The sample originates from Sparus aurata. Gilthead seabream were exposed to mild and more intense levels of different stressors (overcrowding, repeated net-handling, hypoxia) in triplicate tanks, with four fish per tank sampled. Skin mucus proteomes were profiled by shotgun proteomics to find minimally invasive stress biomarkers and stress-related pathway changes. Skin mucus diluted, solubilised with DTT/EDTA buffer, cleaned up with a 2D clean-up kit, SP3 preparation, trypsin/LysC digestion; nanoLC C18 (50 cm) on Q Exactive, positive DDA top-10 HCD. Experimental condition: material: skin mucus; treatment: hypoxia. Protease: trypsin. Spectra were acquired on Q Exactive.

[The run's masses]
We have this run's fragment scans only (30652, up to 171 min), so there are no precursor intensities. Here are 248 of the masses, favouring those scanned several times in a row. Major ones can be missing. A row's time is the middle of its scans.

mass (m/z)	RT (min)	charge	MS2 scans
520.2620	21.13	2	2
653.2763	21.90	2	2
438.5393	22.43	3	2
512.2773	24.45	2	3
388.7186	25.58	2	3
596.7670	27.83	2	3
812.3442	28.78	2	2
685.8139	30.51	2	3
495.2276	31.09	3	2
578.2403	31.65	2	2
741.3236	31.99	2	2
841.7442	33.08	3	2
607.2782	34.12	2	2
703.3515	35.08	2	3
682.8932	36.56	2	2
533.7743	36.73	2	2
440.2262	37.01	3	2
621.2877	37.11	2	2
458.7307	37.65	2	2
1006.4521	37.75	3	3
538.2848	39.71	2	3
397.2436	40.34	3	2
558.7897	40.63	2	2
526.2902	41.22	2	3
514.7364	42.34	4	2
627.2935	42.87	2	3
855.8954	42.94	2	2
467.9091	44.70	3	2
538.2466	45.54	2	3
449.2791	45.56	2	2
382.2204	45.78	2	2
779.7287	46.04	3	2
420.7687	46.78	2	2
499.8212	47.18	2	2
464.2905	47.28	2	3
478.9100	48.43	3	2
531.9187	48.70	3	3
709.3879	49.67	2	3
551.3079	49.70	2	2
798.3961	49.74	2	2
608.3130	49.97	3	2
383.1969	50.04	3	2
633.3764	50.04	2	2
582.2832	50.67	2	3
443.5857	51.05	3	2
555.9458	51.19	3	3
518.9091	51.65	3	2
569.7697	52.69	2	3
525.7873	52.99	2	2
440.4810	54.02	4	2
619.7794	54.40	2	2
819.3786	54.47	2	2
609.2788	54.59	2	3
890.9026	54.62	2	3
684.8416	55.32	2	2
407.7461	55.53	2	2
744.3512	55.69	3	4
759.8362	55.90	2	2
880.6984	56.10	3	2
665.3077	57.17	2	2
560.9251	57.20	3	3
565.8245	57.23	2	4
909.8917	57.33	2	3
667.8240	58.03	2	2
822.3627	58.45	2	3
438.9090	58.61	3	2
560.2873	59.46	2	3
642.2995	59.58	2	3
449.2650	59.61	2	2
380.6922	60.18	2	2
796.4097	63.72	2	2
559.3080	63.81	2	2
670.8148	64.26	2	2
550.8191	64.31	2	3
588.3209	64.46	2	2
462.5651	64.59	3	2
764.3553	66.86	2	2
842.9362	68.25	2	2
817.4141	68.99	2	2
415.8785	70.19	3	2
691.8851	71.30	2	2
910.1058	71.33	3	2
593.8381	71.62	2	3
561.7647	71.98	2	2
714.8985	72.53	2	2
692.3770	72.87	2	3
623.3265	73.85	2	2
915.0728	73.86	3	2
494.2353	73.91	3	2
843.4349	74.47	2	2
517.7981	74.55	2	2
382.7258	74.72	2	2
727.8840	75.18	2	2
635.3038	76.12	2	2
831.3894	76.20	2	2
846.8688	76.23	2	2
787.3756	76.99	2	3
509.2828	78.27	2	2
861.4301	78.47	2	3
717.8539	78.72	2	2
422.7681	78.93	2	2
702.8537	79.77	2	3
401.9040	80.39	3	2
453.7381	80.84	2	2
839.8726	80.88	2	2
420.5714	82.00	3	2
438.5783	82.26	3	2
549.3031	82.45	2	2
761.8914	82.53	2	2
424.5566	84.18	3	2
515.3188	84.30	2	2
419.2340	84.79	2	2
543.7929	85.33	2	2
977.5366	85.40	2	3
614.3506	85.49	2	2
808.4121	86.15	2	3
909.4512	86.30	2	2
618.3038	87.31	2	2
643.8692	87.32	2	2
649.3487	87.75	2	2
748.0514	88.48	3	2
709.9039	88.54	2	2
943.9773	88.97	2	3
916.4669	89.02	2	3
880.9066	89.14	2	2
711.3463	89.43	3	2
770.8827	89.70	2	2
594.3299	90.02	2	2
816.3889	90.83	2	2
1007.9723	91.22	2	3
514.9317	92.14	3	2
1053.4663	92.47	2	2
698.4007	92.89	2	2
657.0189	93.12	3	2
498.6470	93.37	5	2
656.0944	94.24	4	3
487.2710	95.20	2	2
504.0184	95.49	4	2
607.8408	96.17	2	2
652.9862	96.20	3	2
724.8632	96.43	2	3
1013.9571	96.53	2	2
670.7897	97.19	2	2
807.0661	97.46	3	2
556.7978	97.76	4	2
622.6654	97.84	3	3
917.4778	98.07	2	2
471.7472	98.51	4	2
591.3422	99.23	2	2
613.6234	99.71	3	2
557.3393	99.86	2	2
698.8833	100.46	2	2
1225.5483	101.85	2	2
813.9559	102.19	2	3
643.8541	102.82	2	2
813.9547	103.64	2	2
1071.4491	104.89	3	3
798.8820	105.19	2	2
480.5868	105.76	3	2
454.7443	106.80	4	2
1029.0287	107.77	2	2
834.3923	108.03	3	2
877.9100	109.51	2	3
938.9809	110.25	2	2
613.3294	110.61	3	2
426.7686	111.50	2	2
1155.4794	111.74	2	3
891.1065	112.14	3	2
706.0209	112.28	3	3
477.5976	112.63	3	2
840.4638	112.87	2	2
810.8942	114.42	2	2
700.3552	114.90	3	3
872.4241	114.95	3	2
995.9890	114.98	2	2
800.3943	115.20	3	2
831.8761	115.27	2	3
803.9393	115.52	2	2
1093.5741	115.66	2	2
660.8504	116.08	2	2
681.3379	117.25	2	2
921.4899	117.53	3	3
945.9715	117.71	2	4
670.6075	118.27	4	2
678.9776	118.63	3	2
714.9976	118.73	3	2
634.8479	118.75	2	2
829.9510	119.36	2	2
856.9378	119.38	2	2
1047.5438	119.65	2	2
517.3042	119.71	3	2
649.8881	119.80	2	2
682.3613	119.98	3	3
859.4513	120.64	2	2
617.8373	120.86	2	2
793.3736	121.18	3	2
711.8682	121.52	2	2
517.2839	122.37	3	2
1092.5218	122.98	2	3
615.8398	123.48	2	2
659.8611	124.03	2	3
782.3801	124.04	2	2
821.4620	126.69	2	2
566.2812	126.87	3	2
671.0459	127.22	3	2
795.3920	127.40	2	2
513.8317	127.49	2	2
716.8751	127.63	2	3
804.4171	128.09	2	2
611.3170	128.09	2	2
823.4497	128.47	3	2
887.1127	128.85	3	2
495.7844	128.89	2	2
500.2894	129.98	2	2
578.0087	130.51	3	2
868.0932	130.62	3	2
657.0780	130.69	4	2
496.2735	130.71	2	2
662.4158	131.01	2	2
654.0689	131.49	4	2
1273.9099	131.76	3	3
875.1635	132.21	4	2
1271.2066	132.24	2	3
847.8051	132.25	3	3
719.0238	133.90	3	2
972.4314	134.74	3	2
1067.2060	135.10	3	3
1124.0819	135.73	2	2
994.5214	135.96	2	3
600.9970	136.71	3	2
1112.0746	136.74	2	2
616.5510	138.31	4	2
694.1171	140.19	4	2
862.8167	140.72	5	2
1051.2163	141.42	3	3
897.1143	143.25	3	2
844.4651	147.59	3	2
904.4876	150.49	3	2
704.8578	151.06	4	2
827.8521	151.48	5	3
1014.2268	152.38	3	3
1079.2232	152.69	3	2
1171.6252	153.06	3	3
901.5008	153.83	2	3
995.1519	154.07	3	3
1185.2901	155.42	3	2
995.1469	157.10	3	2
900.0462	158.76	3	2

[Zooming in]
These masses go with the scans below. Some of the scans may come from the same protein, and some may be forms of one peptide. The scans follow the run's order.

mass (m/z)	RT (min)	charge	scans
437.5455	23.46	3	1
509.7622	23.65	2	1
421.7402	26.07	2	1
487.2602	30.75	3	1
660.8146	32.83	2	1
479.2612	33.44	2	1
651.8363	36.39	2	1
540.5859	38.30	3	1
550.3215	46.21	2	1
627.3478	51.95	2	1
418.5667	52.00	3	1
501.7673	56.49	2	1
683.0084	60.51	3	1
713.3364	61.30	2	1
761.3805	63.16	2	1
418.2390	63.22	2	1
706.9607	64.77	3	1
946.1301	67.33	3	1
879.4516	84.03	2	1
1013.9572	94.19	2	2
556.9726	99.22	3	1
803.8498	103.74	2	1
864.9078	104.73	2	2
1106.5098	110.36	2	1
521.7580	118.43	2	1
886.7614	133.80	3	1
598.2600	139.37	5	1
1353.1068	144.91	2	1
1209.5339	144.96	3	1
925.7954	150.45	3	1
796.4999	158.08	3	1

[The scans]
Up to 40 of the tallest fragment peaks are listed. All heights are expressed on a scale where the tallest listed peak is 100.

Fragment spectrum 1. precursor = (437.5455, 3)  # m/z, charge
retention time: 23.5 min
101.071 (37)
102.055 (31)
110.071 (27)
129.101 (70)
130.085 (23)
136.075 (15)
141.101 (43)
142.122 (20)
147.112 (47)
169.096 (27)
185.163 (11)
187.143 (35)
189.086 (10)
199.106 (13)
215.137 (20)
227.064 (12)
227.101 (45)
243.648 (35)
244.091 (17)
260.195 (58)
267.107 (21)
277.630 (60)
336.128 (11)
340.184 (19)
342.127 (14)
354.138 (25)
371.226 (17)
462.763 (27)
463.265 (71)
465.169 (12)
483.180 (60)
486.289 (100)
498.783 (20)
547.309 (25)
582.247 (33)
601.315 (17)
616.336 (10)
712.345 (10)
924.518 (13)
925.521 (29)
Annotation:
147.112,y1
260.195,y2
486.289,y4
243.648,y4(2+)
601.315,y5
354.138,b3
483.180,b4
582.247,b5
129.101,y1-18
130.085,y1-17
371.226,y3-18
712.345,y6-17
336.128,b3-18
465.169,b4-18
189.086,a2
199.106,int. PE-28
227.101,int. PE
244.091,int. QD
267.107,int. EH
340.184,int. PEL
342.127,int. DPE
101.071,imm(Q)
102.055,imm(E)
110.071,imm(H)
Leading candidate: SEHEVQDPELK
Match confidence: 99%
Source protein: Proliferation-associated 2G4, a (PA2G4, A0A671WCM6)

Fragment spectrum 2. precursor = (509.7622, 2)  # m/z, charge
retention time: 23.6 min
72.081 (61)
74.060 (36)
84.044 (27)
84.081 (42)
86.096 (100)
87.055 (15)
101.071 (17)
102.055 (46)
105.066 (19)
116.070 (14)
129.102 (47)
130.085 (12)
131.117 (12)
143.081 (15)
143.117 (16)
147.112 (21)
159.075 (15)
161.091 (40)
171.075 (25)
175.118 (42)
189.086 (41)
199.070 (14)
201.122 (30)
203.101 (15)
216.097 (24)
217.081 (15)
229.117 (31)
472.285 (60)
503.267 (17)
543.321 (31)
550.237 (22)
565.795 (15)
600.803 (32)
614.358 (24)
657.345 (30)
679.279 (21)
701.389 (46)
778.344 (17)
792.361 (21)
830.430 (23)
Annotation:
175.118,y1
472.285,y4
543.321,y5
614.358,y6
701.389,y7
830.430,y8
189.086,b2
171.075,b2-18
74.060,a1
161.091,a2
143.081,int. AA
159.075,int. SA
199.070,int. SE-18
201.122,int. SL
217.081,int. SE
84.044,imm(E-18)
86.096,imm(L/I)
102.055,imm(E)
Leading candidate: TSESAAPSLR
Match confidence: 99%
Source protein: LIM domain and actin-binding protein 1-like (LOC115584052, A0A671YEX2)

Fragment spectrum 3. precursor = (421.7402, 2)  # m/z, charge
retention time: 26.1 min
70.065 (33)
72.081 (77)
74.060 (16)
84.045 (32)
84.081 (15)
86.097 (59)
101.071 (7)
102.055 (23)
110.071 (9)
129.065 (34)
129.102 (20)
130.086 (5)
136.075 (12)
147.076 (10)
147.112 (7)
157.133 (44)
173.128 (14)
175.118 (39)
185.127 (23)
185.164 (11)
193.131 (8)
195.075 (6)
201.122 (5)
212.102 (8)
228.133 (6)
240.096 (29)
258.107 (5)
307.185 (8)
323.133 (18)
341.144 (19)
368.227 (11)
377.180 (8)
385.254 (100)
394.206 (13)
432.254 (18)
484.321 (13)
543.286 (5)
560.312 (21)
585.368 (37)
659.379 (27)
Annotation:
175.118,y1
385.254,y3
484.321,y4
585.368,y5
258.107,b2
368.227,y3-17
240.096,b2-18
341.144,b3-18
102.055,a1
173.128,int. TV-28
201.122,int. TV
70.065,imm(P)
72.081,imm(V)
74.060,imm(T)
84.045,imm(E-18)
86.097,imm(L/I)
101.071,imm(Q)
Leading candidate: EQTVPLR
Match confidence: 99%
Source protein: Proteasome subunit beta (PSMB1, A0A671U3W2)

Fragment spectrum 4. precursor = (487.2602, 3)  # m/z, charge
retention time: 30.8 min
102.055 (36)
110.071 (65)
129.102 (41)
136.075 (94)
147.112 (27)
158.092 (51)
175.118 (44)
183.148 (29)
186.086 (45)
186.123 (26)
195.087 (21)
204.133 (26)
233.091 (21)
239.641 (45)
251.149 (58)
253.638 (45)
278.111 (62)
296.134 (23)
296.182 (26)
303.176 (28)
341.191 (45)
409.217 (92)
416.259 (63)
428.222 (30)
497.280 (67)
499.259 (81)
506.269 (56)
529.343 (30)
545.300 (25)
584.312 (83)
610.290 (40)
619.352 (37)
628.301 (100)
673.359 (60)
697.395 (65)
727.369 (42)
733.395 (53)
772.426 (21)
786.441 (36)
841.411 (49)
Annotation:
147.112,y1
204.133,y2
341.191,y3
428.222,y4
499.259,y5
628.301,y6
727.369,y7
841.411,y8
251.149,b2
409.217,b4
506.269,b5
253.638,b5(2+)
619.352,b6
733.395,b7
129.102,y1-18
186.123,y2-18
610.290,y6-18
195.087,int. HG
296.134,int. HGT
102.055,imm(E)
110.071,imm(H)
Leading candidate: LHGTPINVEASHGK
Match confidence: 99%
Source protein: RNA binding motif protein 4.3 (LOC115589474, A0A671XU97)

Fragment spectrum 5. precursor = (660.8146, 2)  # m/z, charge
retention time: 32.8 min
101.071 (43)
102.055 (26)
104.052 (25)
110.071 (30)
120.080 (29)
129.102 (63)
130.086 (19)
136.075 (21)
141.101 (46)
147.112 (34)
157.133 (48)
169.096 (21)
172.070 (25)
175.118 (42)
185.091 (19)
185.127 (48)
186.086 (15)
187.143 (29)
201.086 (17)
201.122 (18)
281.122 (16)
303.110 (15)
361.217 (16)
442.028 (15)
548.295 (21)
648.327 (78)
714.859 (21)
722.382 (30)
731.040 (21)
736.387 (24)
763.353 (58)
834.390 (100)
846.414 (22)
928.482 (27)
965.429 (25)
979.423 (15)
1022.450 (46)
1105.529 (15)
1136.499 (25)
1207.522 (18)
Annotation:
175.118,y1
361.217,y3
648.327,y6
763.353,y7
834.390,y8
965.429,y9
1022.450,y10
1136.499,y11
1207.522,y12
185.127,b2
157.133,a2
172.070,int. NG
186.086,int. AN
303.110,int. NGM
102.055,imm(E)
104.052,imm(M)
Leading candidate: IANGMADGTESVR
Match confidence: 99%
Source protein: ATP-binding cassette sub-family F member 3 (ABCF3, A0A671TF75)

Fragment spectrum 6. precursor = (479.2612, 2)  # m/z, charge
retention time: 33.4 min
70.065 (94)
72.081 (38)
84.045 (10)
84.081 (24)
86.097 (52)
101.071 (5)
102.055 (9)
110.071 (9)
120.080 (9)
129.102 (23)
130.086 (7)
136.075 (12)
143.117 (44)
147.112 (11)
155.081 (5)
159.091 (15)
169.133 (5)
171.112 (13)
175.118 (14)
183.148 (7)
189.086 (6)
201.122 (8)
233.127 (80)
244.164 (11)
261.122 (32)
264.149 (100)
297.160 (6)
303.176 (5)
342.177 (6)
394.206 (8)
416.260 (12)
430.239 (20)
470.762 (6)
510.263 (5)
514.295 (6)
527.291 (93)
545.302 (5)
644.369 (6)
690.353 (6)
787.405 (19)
Annotation:
175.118,y1
430.239,y4
527.291,y5
264.149,y5(2+)
690.353,y6
787.405,y7
394.206,y7(2+)
171.112,b2
143.117,a2
155.081,int. PG
233.127,int. PY-28
261.122,int. PY
70.065,imm(P)
72.081,imm(V)
136.075,imm(Y)
Leading candidate: AVPYPPGTR
Match confidence: 99%
Source protein: Serine/threonine-protein phosphatase (LOC115592682, A0A671XG56)

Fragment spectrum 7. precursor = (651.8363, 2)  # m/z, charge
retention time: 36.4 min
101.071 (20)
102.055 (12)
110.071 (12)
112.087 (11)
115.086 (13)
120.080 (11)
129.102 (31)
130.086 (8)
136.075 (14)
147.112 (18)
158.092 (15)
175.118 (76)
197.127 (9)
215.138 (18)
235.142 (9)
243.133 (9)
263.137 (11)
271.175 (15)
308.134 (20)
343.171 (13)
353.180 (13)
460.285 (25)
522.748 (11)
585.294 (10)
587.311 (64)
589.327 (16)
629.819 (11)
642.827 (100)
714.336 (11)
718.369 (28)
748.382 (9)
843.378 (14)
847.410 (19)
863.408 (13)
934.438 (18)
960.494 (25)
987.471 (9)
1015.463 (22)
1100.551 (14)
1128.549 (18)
Annotation:
175.118,y1
460.285,y4
589.327,y5
718.369,y6
847.410,y7
960.494,y8
587.311,y10(2+)
343.171,b3
585.294,b5
714.336,b6
843.378,b7
1015.463,b9
1128.549,b10
158.092,y1-17
271.175,y2-17
102.055,a1
987.471,a9
1100.551,a10
642.827,parent-18(2+)
215.138,int. LE-28
243.133,int. LE
112.087,imm(R-17)
Leading candidate: EGRLEEETALR
Match confidence: 99%
Source protein: Serine/threonine-protein phosphatase (LOC115592682, A0A671XG56)

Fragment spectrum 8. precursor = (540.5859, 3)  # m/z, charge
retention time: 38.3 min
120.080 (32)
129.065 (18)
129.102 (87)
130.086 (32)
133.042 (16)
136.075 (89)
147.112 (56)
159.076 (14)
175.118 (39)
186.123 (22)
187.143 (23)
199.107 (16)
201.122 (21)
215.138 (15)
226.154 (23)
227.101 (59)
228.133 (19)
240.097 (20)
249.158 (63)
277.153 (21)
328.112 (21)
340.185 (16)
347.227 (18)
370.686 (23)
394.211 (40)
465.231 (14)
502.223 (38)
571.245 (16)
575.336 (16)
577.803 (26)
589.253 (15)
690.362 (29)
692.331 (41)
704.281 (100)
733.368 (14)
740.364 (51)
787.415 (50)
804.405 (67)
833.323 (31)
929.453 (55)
Annotation:
147.112,y1
347.227,y3
575.336,y5
690.362,y6
787.415,y7
394.211,y7(2+)
502.223,b4
589.253,b5
704.281,b6
833.323,b7
129.102,y1-18
130.086,y1-17
571.245,b5-18
328.112,int. PDD
Leading candidate: RETDSDEPDDLSLK
Match confidence: 99%
Source protein: m7GpppX diphosphatase (DCPS, A0A671Y491)

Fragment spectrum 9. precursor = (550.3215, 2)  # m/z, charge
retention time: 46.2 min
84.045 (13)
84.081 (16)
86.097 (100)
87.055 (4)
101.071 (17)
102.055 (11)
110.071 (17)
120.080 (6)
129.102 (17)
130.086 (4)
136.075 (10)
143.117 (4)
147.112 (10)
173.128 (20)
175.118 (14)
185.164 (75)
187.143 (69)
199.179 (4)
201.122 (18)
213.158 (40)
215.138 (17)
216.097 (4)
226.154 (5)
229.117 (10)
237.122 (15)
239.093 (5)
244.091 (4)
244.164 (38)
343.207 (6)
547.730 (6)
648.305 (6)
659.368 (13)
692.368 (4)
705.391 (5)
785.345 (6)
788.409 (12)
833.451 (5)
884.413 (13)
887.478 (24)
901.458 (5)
Annotation:
147.112,y1
244.164,y2
659.368,y7
788.409,y8
887.478,y9
213.158,b2
129.102,y1-18
130.086,y1-17
226.154,y2-18
185.164,a2
201.122,int. VE-28
216.097,int. ASG
229.117,int. VE
84.045,imm(E-18)
84.081,imm(K-17)
86.097,imm(L/I)
102.055,imm(E)
Leading candidate: VIVESASGIPK
Match confidence: 99%
Source protein: Myoferlin (MYOF, A0A671Y8U1)

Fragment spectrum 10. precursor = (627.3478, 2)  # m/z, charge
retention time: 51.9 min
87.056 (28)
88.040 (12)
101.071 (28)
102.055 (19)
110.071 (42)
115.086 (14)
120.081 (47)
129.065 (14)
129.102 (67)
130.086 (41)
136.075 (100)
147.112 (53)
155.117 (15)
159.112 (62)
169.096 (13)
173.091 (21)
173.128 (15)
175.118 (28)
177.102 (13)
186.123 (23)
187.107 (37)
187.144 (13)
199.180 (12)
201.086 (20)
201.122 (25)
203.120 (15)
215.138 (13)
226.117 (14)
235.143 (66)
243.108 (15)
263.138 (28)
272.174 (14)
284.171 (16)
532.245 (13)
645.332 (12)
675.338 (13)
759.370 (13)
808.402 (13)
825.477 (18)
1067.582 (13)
Annotation:
147.112,y1
284.171,y2
825.477,y7
1067.582,y9
187.107,b2
129.102,y1-18
130.086,y1-17
169.096,b2-18
159.112,a2
87.056,imm(N)
88.040,imm(D)
101.071,imm(Q)
110.071,imm(H)
Leading candidate: SVNQSLLDLHK
Match confidence: 90%
Source protein: Ferritin (fth1a, A0A671TR55)

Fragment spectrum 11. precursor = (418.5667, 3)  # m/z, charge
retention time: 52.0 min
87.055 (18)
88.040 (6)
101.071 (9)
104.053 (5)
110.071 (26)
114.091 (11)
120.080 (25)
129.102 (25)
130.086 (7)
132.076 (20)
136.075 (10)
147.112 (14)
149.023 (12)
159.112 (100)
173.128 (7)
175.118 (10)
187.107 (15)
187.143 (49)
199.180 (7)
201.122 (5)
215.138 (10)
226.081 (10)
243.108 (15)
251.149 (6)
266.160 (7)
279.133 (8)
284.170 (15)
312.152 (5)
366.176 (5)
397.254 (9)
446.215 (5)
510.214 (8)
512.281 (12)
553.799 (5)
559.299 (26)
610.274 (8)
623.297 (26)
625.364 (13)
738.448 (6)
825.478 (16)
Same neutral mass as scan 10, at another charge and at about the same time. Shared peaks include that scan's b2, y1, y2 and y7.
Annotation:
147.112,y1
284.170,y2
397.254,y3
512.281,y4
625.364,y5
738.448,y6
825.478,y7
187.107,b2
129.102,y1-18
130.086,y1-17
266.160,y2-18
159.112,a2
366.176,int. DLH
87.055,imm(N)
88.040,imm(D)
101.071,imm(Q)
110.071,imm(H)
Leading candidate: SVNQSLLDLHK
Match confidence: 99%
Source protein: Ferritin (fth1a, A0A671TR55)

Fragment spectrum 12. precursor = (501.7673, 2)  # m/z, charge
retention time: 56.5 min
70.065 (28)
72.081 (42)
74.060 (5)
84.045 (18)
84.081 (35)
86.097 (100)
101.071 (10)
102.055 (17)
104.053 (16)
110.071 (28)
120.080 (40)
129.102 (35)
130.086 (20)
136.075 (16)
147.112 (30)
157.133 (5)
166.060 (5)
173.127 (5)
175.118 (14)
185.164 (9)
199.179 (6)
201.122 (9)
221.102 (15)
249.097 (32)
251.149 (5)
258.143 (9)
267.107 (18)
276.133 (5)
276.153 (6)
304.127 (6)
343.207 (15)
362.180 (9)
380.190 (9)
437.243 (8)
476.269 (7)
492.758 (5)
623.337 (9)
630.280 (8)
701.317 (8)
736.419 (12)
Annotation:
147.112,y1
276.153,y2
476.269,y4
623.337,y5
736.419,y6
437.243,y7(2+)
267.107,b2
380.190,b3
129.102,y1-18
130.086,y1-17
258.143,y2-18
249.097,b2-18
362.180,b3-18
102.055,a1
492.758,parent-18(2+)
173.127,int. SL-28
201.122,int. SL
251.149,int. HL
84.045,imm(E-18)
84.081,imm(K-17)
86.097,imm(L/I)
110.071,imm(H)
120.080,imm(F)
Leading candidate: EHLFSLEK
Match confidence: 99%
Source protein: Myg1 exonuclease (MYG1, A0A671Y9K1)

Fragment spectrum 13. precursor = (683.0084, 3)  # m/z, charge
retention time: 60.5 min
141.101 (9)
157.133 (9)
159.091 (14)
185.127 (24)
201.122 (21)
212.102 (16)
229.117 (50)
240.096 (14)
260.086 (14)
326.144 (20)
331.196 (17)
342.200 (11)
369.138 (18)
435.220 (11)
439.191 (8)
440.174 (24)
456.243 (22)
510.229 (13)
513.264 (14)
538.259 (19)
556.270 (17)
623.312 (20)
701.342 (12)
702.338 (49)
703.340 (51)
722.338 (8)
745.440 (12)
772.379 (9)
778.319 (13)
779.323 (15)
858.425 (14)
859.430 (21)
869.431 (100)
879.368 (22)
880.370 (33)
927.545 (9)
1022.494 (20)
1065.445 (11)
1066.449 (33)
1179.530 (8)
Annotation:
456.243,y4
513.264,y5
701.342,y7
772.379,y8
869.431,y9
435.220,y9(2+)
556.270,b5
240.096,b2-17
369.138,b3-17
439.191,b4-18
440.174,b4-17
538.259,b5-18
722.338,b7-18
326.144,int. PNN
510.229,int. PSPNN
623.312,int. PSPNNL
Leading candidate: QQEAVPSPNNLPASTGPPDK
Match confidence: 90%
Source protein: Serine/threonine-protein phosphatase (LOC115592682, A0A671XG56)

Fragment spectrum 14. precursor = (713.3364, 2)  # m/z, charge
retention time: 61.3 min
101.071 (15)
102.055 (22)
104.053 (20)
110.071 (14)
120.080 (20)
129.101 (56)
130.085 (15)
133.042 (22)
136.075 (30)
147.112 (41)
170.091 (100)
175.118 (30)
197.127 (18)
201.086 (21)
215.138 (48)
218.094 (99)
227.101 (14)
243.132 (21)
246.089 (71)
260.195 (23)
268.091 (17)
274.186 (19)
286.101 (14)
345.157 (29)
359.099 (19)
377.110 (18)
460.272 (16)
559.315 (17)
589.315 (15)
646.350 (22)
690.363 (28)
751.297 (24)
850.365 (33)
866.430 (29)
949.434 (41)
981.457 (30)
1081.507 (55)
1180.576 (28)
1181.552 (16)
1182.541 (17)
Annotation:
147.112,y1
260.195,y2
460.272,y4
589.315,y5
690.363,y6
1081.507,y9
1180.576,y10
246.089,b2
345.157,b3
129.101,y1-18
130.085,y1-17
218.094,a2
102.055,imm(E)
104.053,imm(M)
136.075,imm(Y)
Leading candidate: NMVNNYTEAEIK
Match confidence: 99%
Source protein: Epsin 3 (EPN3, A0A671YZP8)
Likely co-fragmented peptide: ELAEDGYSGVEVR (2+), giving y1 175.118, b2 243.132, y2 274.186, y5 559.315, y6 646.350, y8 866.430, y9 981.457

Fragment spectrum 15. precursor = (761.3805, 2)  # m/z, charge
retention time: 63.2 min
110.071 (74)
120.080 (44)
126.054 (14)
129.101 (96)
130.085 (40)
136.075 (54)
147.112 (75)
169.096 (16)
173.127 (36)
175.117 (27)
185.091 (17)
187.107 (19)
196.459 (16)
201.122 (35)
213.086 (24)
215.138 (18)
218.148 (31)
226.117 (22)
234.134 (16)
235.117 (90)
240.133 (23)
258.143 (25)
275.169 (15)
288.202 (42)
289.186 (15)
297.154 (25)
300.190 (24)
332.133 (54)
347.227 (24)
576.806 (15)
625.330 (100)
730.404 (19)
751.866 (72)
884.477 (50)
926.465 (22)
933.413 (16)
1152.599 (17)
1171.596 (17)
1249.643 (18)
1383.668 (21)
Annotation:
147.112,y1
218.148,y2
289.186,y3
884.477,y9
1171.596,y11
1383.668,y13
235.117,b2
933.413,b8
129.101,y1-18
130.085,y1-17
201.122,y2-17
332.133,b3-18
751.866,parent-18(2+)
169.096,int. PA
185.091,int. PD-28
213.086,int. PD
297.154,int. PAQ
110.071,imm(H)
Leading candidate: HPDWTPAQVEAAAK with an M+1 precursor
Match confidence: 99%
Source protein: Hyaluronidase (HYAL1, A0A671WAY3)

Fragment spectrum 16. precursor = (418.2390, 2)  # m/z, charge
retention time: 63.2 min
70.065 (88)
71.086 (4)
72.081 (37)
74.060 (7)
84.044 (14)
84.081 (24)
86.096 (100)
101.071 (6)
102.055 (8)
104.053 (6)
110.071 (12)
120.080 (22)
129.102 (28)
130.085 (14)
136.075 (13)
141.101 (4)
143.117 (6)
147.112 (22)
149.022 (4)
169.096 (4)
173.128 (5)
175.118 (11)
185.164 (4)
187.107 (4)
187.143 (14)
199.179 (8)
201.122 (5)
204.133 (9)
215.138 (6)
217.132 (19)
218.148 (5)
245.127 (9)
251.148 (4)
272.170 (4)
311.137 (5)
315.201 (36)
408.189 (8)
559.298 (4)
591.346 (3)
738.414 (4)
Annotation:
147.112,y1
218.148,y2
315.201,y3
591.346,y5
738.414,y6
245.127,b2
408.189,b3
129.102,y1-18
130.085,y1-17
201.122,y2-17
217.132,a2
141.101,int. PA-28
169.096,int. PA
311.137,int. FY
70.065,imm(P)
84.081,imm(K-17)
86.096,imm(L/I)
120.080,imm(F)
136.075,imm(Y)
Leading candidate: PFYIPAK
Match confidence: 99%
Source protein: Rho GTPase activating protein 27, like (arhgap27l, A0A671WHQ9)

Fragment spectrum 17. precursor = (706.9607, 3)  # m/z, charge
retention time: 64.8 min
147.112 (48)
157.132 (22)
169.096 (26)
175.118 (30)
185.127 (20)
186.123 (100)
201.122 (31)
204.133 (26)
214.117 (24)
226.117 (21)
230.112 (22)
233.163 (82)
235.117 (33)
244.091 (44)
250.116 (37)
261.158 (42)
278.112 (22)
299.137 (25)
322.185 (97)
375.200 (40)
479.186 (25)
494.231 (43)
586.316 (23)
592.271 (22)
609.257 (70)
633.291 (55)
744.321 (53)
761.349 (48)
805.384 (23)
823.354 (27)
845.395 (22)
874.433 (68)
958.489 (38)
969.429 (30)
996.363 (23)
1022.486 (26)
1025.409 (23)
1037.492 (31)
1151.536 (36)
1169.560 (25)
Annotation:
175.118,y1
322.185,y2
494.231,y4
609.257,y5
823.354,y7
1025.409,y9
214.117,b2
805.384,b7
186.123,a2
479.186,int. PHED
592.271,int. PHEDI
Leading candidate: NVPHEDIC(+57.02)EDSDVDGDFR
Match confidence: 90%
Source protein: Importin subunit alpha (KPNA4, A0A671UXN6)
Likely co-fragmented peptide: LFNYIQGNNSNK (2+), giving y1 147.112, b2 261.158, b3 375.200, y6 633.291, y7 761.349, y8 874.433, y9 1037.492, b10 1151.536

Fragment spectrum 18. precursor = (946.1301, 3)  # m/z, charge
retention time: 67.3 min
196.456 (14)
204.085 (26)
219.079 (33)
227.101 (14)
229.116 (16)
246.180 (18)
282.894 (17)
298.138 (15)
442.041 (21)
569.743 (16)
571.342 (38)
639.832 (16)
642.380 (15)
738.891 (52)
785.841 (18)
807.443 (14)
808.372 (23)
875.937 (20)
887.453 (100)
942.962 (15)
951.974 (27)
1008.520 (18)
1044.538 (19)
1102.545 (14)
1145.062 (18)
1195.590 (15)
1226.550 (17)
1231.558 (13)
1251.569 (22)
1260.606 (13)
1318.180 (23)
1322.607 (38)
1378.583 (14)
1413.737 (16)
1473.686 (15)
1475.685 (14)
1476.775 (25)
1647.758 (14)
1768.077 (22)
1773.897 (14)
Annotation:
1476.775,y14
738.891,y14(2+)
1773.897,y17
887.453,y17(2+)
951.974,y18(2+)
1008.520,y19(2+)
1145.062,y22(2+)
1195.590,y23(2+)
219.079,b2
1231.558,b12
942.962,y18-18(2+)
298.138,int. EPA
Leading candidate: SMVETSDALEPAEPEPSRPTPPTAAQK
Match confidence: 90%
Source protein: SECIS binding protein 2 like (SECISBP2L, A0A671TXW2)

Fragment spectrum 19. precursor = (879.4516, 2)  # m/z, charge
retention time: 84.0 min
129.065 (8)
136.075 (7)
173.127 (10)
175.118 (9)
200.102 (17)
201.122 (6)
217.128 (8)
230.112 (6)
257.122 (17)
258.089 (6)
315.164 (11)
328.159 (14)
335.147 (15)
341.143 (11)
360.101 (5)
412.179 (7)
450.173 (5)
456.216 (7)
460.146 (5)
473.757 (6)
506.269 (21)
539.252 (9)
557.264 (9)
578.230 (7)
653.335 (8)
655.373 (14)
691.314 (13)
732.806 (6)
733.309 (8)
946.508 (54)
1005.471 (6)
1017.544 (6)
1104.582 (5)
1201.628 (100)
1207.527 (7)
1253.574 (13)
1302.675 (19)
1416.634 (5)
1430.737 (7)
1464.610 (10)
Annotation:
175.118,y1
506.269,y4
653.335,y5
946.508,y8
473.757,y8(2+)
1017.544,y9
1104.582,y10
1201.628,y11
1302.675,y12
1430.737,y13
129.065,b2
200.102,b3
328.159,b4
456.216,b5
557.264,b6
539.252,b6-18
230.112,int. QT
257.122,int. QQ
136.075,imm(Y)
Leading candidate: AGAQQTPSAPPVFPYAR
Match confidence: 99%
Source protein: Hyaluronidase (HYAL1, A0A671WAY3)

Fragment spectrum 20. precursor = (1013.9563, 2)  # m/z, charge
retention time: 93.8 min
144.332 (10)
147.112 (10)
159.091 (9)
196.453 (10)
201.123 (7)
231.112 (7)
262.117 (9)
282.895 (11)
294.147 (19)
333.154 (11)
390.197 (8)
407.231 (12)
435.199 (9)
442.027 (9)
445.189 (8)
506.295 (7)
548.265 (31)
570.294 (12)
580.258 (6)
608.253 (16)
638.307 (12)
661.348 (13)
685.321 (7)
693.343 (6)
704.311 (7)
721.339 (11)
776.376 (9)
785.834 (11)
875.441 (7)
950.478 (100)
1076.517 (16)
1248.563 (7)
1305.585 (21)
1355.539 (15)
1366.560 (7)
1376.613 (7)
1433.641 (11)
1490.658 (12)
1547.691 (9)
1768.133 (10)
Annotation:
147.112,y1
1547.691,y14
262.117,b2
333.154,b3
Leading candidate: NFAFVHMSNSDEAMDAIK
Match confidence: 60%
Source protein: RNA binding motif protein 4.3 (LOC115589474, A0A671XU97), if the peptide is right

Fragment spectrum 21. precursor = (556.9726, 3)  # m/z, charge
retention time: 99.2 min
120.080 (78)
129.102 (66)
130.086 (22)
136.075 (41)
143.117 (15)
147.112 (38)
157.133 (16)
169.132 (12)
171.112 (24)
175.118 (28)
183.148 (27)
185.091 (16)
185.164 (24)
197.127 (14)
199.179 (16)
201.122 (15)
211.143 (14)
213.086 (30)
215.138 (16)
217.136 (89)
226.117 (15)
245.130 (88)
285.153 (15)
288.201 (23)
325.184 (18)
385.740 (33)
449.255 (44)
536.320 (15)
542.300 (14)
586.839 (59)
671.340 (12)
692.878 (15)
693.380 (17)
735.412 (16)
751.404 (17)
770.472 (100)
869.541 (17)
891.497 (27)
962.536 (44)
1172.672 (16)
Annotation:
147.112,y1
735.412,y6
891.497,y8
962.536,y9
1172.672,y11
586.839,y11(2+)
692.878,y13(2+)
171.112,b2
285.153,b3
129.102,y1-18
130.086,y1-17
143.117,a2
120.080,imm(F)
693.380,y13(2+) 13C
Leading candidate: LGNPDPIAGVVFRGEK
Match confidence: 90%
Source protein: Myoferlin (MYOF, A0A671Y8U1)

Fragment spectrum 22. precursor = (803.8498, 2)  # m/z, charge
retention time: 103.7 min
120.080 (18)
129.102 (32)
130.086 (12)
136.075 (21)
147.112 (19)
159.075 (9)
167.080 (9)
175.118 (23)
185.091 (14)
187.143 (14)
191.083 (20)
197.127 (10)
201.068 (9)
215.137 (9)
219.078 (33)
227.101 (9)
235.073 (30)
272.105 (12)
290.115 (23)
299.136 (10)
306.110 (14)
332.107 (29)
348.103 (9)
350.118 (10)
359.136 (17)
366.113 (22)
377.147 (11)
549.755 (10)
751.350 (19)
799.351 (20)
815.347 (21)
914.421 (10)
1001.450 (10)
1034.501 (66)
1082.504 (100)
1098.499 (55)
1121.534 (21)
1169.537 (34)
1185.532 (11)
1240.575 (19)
Annotation: nothing assigned
Leading candidate: no reliable match

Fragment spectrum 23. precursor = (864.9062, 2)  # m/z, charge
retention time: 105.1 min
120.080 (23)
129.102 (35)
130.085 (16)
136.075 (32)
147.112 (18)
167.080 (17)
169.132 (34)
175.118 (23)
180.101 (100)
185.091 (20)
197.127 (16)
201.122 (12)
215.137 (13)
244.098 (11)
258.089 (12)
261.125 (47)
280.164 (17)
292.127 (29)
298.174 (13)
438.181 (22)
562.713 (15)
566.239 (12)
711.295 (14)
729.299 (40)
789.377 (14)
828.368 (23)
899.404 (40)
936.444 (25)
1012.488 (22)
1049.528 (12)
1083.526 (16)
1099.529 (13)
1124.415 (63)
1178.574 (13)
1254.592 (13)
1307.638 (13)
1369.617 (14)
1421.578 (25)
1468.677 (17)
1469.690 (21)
Annotation:
175.118,y1
789.377,y6
936.444,y7
1049.528,y8
1178.574,y9
292.127,b3
120.080,imm(F)
136.075,imm(Y)
Leading candidate: AYGMQELFQQTQER
Match confidence: 90%
Source protein: Dihydrouridine synthase 2 (DUS2, A0A671U1T7)
Likely co-fragmented peptide: LM(+15.99)VDGNAIAVYQC(+57.02)MK (2+), giving y1 147.112, b2 261.125, y3 438.181, y4 566.239, y5 729.299, y6 828.368, y7 899.404, y8 1012.488, y9 1083.526, y11 1254.592, y12 1369.617, y13 1468.677

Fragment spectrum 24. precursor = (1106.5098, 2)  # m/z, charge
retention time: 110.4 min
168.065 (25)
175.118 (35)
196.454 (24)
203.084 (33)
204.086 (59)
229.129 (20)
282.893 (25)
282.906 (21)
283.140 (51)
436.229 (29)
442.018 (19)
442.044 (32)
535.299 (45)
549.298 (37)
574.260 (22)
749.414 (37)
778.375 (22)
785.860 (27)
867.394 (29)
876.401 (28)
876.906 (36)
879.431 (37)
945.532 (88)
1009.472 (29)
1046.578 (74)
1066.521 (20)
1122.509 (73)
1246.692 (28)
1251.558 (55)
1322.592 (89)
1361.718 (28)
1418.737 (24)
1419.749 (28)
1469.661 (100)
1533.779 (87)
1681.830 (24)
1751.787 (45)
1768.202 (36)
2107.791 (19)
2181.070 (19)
Annotation: nothing assigned
Leading candidate: no peptide assigned

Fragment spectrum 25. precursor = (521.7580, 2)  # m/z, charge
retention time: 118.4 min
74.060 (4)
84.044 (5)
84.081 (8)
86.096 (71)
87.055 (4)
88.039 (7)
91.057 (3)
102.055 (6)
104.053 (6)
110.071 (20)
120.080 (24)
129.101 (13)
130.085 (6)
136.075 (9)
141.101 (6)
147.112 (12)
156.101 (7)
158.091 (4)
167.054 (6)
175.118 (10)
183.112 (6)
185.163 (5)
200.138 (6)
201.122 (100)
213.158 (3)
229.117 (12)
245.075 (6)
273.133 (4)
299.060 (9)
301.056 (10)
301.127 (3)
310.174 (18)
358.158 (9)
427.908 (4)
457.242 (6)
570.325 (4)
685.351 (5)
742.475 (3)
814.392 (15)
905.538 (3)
Annotation:
147.112,y1
310.174,y2
457.242,y3
570.325,y4
685.351,y5
814.392,y6
229.117,b2
358.158,b3
129.101,y1-18
130.085,y1-17
88.039,a1
201.122,a2
245.075,int. ED
84.044,imm(E-18)
84.081,imm(K-17)
86.096,imm(L/I)
102.055,imm(E)
120.080,imm(F)
136.075,imm(Y)
Leading candidate: DIEDLFYK
Match confidence: 99%
Source protein: Splicing factor, arginine/serine-rich 1 (srsf1b, A0A671WQC9)

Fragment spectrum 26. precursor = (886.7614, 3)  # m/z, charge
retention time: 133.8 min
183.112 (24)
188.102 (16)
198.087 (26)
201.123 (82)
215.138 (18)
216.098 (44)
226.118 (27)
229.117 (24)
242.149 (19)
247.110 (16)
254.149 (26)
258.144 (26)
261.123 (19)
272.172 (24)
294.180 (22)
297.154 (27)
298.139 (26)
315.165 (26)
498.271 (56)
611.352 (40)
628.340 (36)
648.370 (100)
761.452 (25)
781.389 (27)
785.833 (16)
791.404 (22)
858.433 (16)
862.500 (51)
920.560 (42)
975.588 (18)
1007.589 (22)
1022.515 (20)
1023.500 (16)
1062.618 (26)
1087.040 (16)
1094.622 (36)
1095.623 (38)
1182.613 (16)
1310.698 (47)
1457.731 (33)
Annotation:
648.370,y5
761.452,y6
862.500,y7
975.588,y8
1062.618,y9
258.144,y2-17
Leading candidate: QESSLVEETGEDYQ(+0.98)SITLPYIQK
Match confidence: 20%
Competing matches: QESSLVEETGEDYQSITLPYIQK with an M+1 precursor [20%]; Q(+0.98)ESSLVEETGEDYQSITLPYIQK [20%]
The 1 Da shift has two readings: isotope or deamidation.
Source protein: m7GpppX diphosphatase (DCPS, A0A671Y491), if the peptide is right

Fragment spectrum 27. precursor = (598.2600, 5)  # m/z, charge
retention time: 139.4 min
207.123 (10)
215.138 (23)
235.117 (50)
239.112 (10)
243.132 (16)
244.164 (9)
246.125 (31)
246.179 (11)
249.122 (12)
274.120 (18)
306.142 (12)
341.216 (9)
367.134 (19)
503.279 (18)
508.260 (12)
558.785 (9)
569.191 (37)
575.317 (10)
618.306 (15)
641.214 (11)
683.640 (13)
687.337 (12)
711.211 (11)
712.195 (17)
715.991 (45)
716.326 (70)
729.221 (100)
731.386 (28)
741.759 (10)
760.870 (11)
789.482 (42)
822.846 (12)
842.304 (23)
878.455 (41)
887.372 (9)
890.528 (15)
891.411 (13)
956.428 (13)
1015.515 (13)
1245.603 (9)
Annotation:
246.179,y2
503.279,y4
618.306,y5
731.386,y6
878.455,y7
1015.515,y8
508.260,y8(2+)
558.785,y9(2+)
1245.603,y10
956.428,y15(2+)
683.640,y16(3+)
715.991,y17(3+)
274.120,b2
842.304,b7
741.759,b12(2+)
246.125,a2
367.134,int. DHN
641.214,int. PHMC(+57.02)D
716.326,y17(3+) 13C
Leading candidate: LC(+57.02)SDHNDPHMC(+57.02)DFIETHFLDEQVK
Match confidence: 99%
Source protein: Ferritin (fth1a, A0A671TR55)

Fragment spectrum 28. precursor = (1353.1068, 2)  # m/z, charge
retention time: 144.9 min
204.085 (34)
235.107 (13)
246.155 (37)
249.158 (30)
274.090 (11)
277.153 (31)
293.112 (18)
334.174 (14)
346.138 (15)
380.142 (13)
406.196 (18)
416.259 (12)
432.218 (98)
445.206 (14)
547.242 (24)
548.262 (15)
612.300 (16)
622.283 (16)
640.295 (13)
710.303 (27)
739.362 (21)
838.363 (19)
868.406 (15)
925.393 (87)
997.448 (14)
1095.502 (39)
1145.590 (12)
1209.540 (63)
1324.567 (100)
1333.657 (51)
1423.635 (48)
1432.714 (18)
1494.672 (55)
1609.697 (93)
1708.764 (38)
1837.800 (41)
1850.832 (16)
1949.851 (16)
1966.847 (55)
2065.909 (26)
Annotation:
246.155,y2
432.218,y4
547.242,y5
710.303,y6
838.363,y7
925.393,y8
1095.502,y10
1209.540,y11
1324.567,y12
1423.635,y13
1494.672,y14
1609.697,y15
1708.764,y16
1837.800,y17
1966.847,y18
2065.909,y19
277.153,b2
406.196,b3
640.295,b5
739.362,b6
868.406,b7
997.448,b8
622.283,b5-18
1850.832,b17-17
249.158,a2
612.300,a5
235.107,int. SF
293.112,int. YE
334.174,int. SFV
380.142,int. YES
Leading candidate: LYESFVEEVDAVDNGISQYDGEAR
Match confidence: 90%
Source protein: Myg1 exonuclease (MYG1, A0A671Y9K1)

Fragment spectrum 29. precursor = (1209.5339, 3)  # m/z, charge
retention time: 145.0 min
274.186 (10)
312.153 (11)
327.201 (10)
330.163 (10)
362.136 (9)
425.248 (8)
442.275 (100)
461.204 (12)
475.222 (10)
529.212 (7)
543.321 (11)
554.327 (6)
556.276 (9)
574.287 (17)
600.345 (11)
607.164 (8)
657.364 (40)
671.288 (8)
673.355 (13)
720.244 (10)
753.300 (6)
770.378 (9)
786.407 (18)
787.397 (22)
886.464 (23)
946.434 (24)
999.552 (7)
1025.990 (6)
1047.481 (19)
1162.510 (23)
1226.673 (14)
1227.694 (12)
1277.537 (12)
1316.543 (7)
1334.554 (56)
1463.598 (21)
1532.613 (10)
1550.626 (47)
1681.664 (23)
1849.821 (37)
Annotation:
274.186,y2
442.275,y4
543.321,y5
600.345,y6
657.364,y7
786.407,y8
946.434,y9
1047.481,y10
1162.510,y11
1277.537,y12
1334.554,y13
1463.598,y14
1550.626,y15
1681.664,y16
330.163,b3
461.204,b4
574.287,b5
673.355,b6
787.397,b7
886.464,b8
999.552,b9
1226.673,b11
425.248,y4-17
1316.543,y13-18
1532.613,y15-18
312.153,b3-18
556.276,b5-18
770.378,b7-17
327.201,int. LVN
362.136,int. TEM
475.222,int. TEML
Leading candidate: VTEMLVNVLNIC(+57.02)SDDELMSEGDDTC(+57.02)EGGTPAVR
Match confidence: 99%
Source protein: Serine/threonine-protein phosphatase (LOC115592682, A0A671XG56)

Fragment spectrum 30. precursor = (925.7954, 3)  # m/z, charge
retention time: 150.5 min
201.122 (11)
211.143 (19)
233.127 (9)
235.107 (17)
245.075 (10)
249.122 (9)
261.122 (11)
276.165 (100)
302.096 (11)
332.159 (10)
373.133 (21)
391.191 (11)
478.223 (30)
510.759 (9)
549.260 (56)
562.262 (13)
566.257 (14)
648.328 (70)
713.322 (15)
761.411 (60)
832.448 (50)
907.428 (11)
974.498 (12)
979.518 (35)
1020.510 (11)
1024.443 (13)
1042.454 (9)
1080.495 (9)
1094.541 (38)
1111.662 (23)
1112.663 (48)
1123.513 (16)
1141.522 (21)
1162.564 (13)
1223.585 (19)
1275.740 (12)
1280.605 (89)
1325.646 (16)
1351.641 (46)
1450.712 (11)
Annotation:
276.165,y2
391.191,y3
478.223,y4
549.260,y5
648.328,y6
761.411,y7
832.448,y8
979.518,y9
1094.541,y10
1223.585,y11
1280.605,y12
1351.641,y13
1450.712,y14
235.107,b2
332.159,b3
566.257,b5
713.322,b6
1042.454,b10
1141.522,b11
1325.646,b13
1024.443,b10-18
1123.513,b11-18
201.122,int. TV
233.127,int. PY-28
245.075,int. ED
261.122,int. PY
302.096,int. GED
373.133,int. AGED
Leading candidate: FSPYAFNGGTVLAVAGEDFAIVASDTR
Match confidence: 99%
Source protein: Proteasome subunit beta (PSMB1, A0A671U3W2)

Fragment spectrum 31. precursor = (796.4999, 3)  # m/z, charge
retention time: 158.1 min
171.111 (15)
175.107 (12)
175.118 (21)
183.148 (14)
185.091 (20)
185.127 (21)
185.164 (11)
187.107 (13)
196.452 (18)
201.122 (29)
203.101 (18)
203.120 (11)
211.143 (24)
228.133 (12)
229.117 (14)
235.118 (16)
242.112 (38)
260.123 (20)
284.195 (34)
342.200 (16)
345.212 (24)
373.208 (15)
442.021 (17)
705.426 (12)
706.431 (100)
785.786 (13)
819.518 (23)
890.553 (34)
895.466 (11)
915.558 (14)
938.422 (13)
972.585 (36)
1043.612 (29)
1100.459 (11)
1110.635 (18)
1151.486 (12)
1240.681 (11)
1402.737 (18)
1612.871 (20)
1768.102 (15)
Annotation:
705.426,y7
915.558,y9
972.585,y10
1043.612,y11
185.127,b2
284.195,b3
Leading candidate: LAVLPVAGALLGGVLAGPIGLLAGFK
Match confidence: 60%
Source protein: Syntaxin-17 (STX17, A0A671UJ75), if the peptide is right

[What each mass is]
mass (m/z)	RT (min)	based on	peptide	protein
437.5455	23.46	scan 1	SEHEVQDPELK	PA2G4
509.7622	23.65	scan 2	TSESAAPSLR	LIM domain and actin-binding protein 1-like (A0A671YEX2)
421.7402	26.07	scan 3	EQTVPLR	PSMB1
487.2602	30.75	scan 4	LHGTPINVEASHGK	RNA binding motif protein 4.3 (A0A671XU97)
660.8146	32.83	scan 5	IANGMADGTESVR	ABCF3
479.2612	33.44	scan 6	AVPYPPGTR	Serine/threonine-protein phosphatase (A0A671XG56)
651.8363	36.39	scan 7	EGRLEEETALR	Serine/threonine-protein phosphatase (A0A671XG56)
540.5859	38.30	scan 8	RETDSDEPDDLSLK	DCPS
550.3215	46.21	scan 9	VIVESASGIPK	MYOF
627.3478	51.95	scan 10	SVNQSLLDLHK	fth1a
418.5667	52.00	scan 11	SVNQSLLDLHK	fth1a
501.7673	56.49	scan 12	EHLFSLEK	MYG1
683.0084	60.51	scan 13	QQEAVPSPNNLPASTGPPDK	Serine/threonine-protein phosphatase (A0A671XG56)
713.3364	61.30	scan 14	NMVNNYTEAEIK	EPN3
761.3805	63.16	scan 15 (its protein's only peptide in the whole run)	HPDWTPAQVEAAAK with an M+1 precursor	HYAL1 (rests on one peptide)
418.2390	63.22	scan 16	PFYIPAK	arhgap27l
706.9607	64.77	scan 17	NVPHEDIC(+57.02)EDSDVDGDFR	KPNA4
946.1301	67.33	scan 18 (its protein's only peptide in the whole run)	SMVETSDALEPAEPEPSRPTPPTAAQK	SECISBP2L (rests on one peptide)
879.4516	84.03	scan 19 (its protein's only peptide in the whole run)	AGAQQTPSAPPVFPYAR	HYAL1 (rests on one peptide)
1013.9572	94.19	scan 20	NFAFVHMSNSDEAMDAIK (uncertain)	RNA binding motif protein 4.3 (A0A671XU97), if the peptide is right
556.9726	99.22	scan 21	LGNPDPIAGVVFRGEK	MYOF
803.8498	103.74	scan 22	not assigned	-
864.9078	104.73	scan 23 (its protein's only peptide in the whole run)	AYGMQELFQQTQER	DUS2 (rests on one peptide)
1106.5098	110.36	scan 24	not assigned	-
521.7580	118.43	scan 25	DIEDLFYK	srsf1b
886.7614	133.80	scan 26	QESSLVEETGEDYQ(+0.98)SITLPYIQK (only a guess)	DCPS, if the peptide is right
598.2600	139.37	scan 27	LC(+57.02)SDHNDPHMC(+57.02)DFIETHFLDEQVK	fth1a
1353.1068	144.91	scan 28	LYESFVEEVDAVDNGISQYDGEAR	MYG1
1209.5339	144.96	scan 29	VTEMLVNVLNIC(+57.02)SDDELMSEGDDTC(+57.02)EGGTPAVR	Serine/threonine-protein phosphatase (A0A671XG56)
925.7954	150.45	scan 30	FSPYAFNGGTVLAVAGEDFAIVASDTR	PSMB1
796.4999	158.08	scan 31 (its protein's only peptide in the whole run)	LAVLPVAGALLGGVLAGPIGLLAGFK (uncertain)	STX17, if the peptide is right (rests on one peptide)

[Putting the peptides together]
- Scans 3 and 30: 2 peptides of Proteasome subunit beta (PSMB1, A0A671U3W2). These scans cover residues 26-52 and 229-235 of its 237 residues.
- Scans 6, 7, 13 and 29: 4 peptides of Serine/threonine-protein phosphatase (LOC115592682, A0A671XG56). These scans cover residues 24-32, 56-66, 364-396 and 494-513 of its 520 residues.
- Scans 9 and 21: 2 peptides of Myoferlin (MYOF, A0A671Y8U1). These scans cover residues 4-14 and 17-32 of its 2008 residues.
- Scans 10, 11 and 27: 2 peptides of Ferritin (fth1a, A0A671TR55). These scans cover residues 106-140 of its 177 residues.
- Scans 12 and 28: 2 peptides of Myg1 exonuclease (MYG1, A0A671Y9K1). These scans cover residues 186-209 and 295-302 of its 399 residues.
- Scans 15 and 19: 2 peptides of Hyaluronidase (HYAL1, A0A671WAY3). These scans cover residues 162-175 and 275-291 of its 441 residues.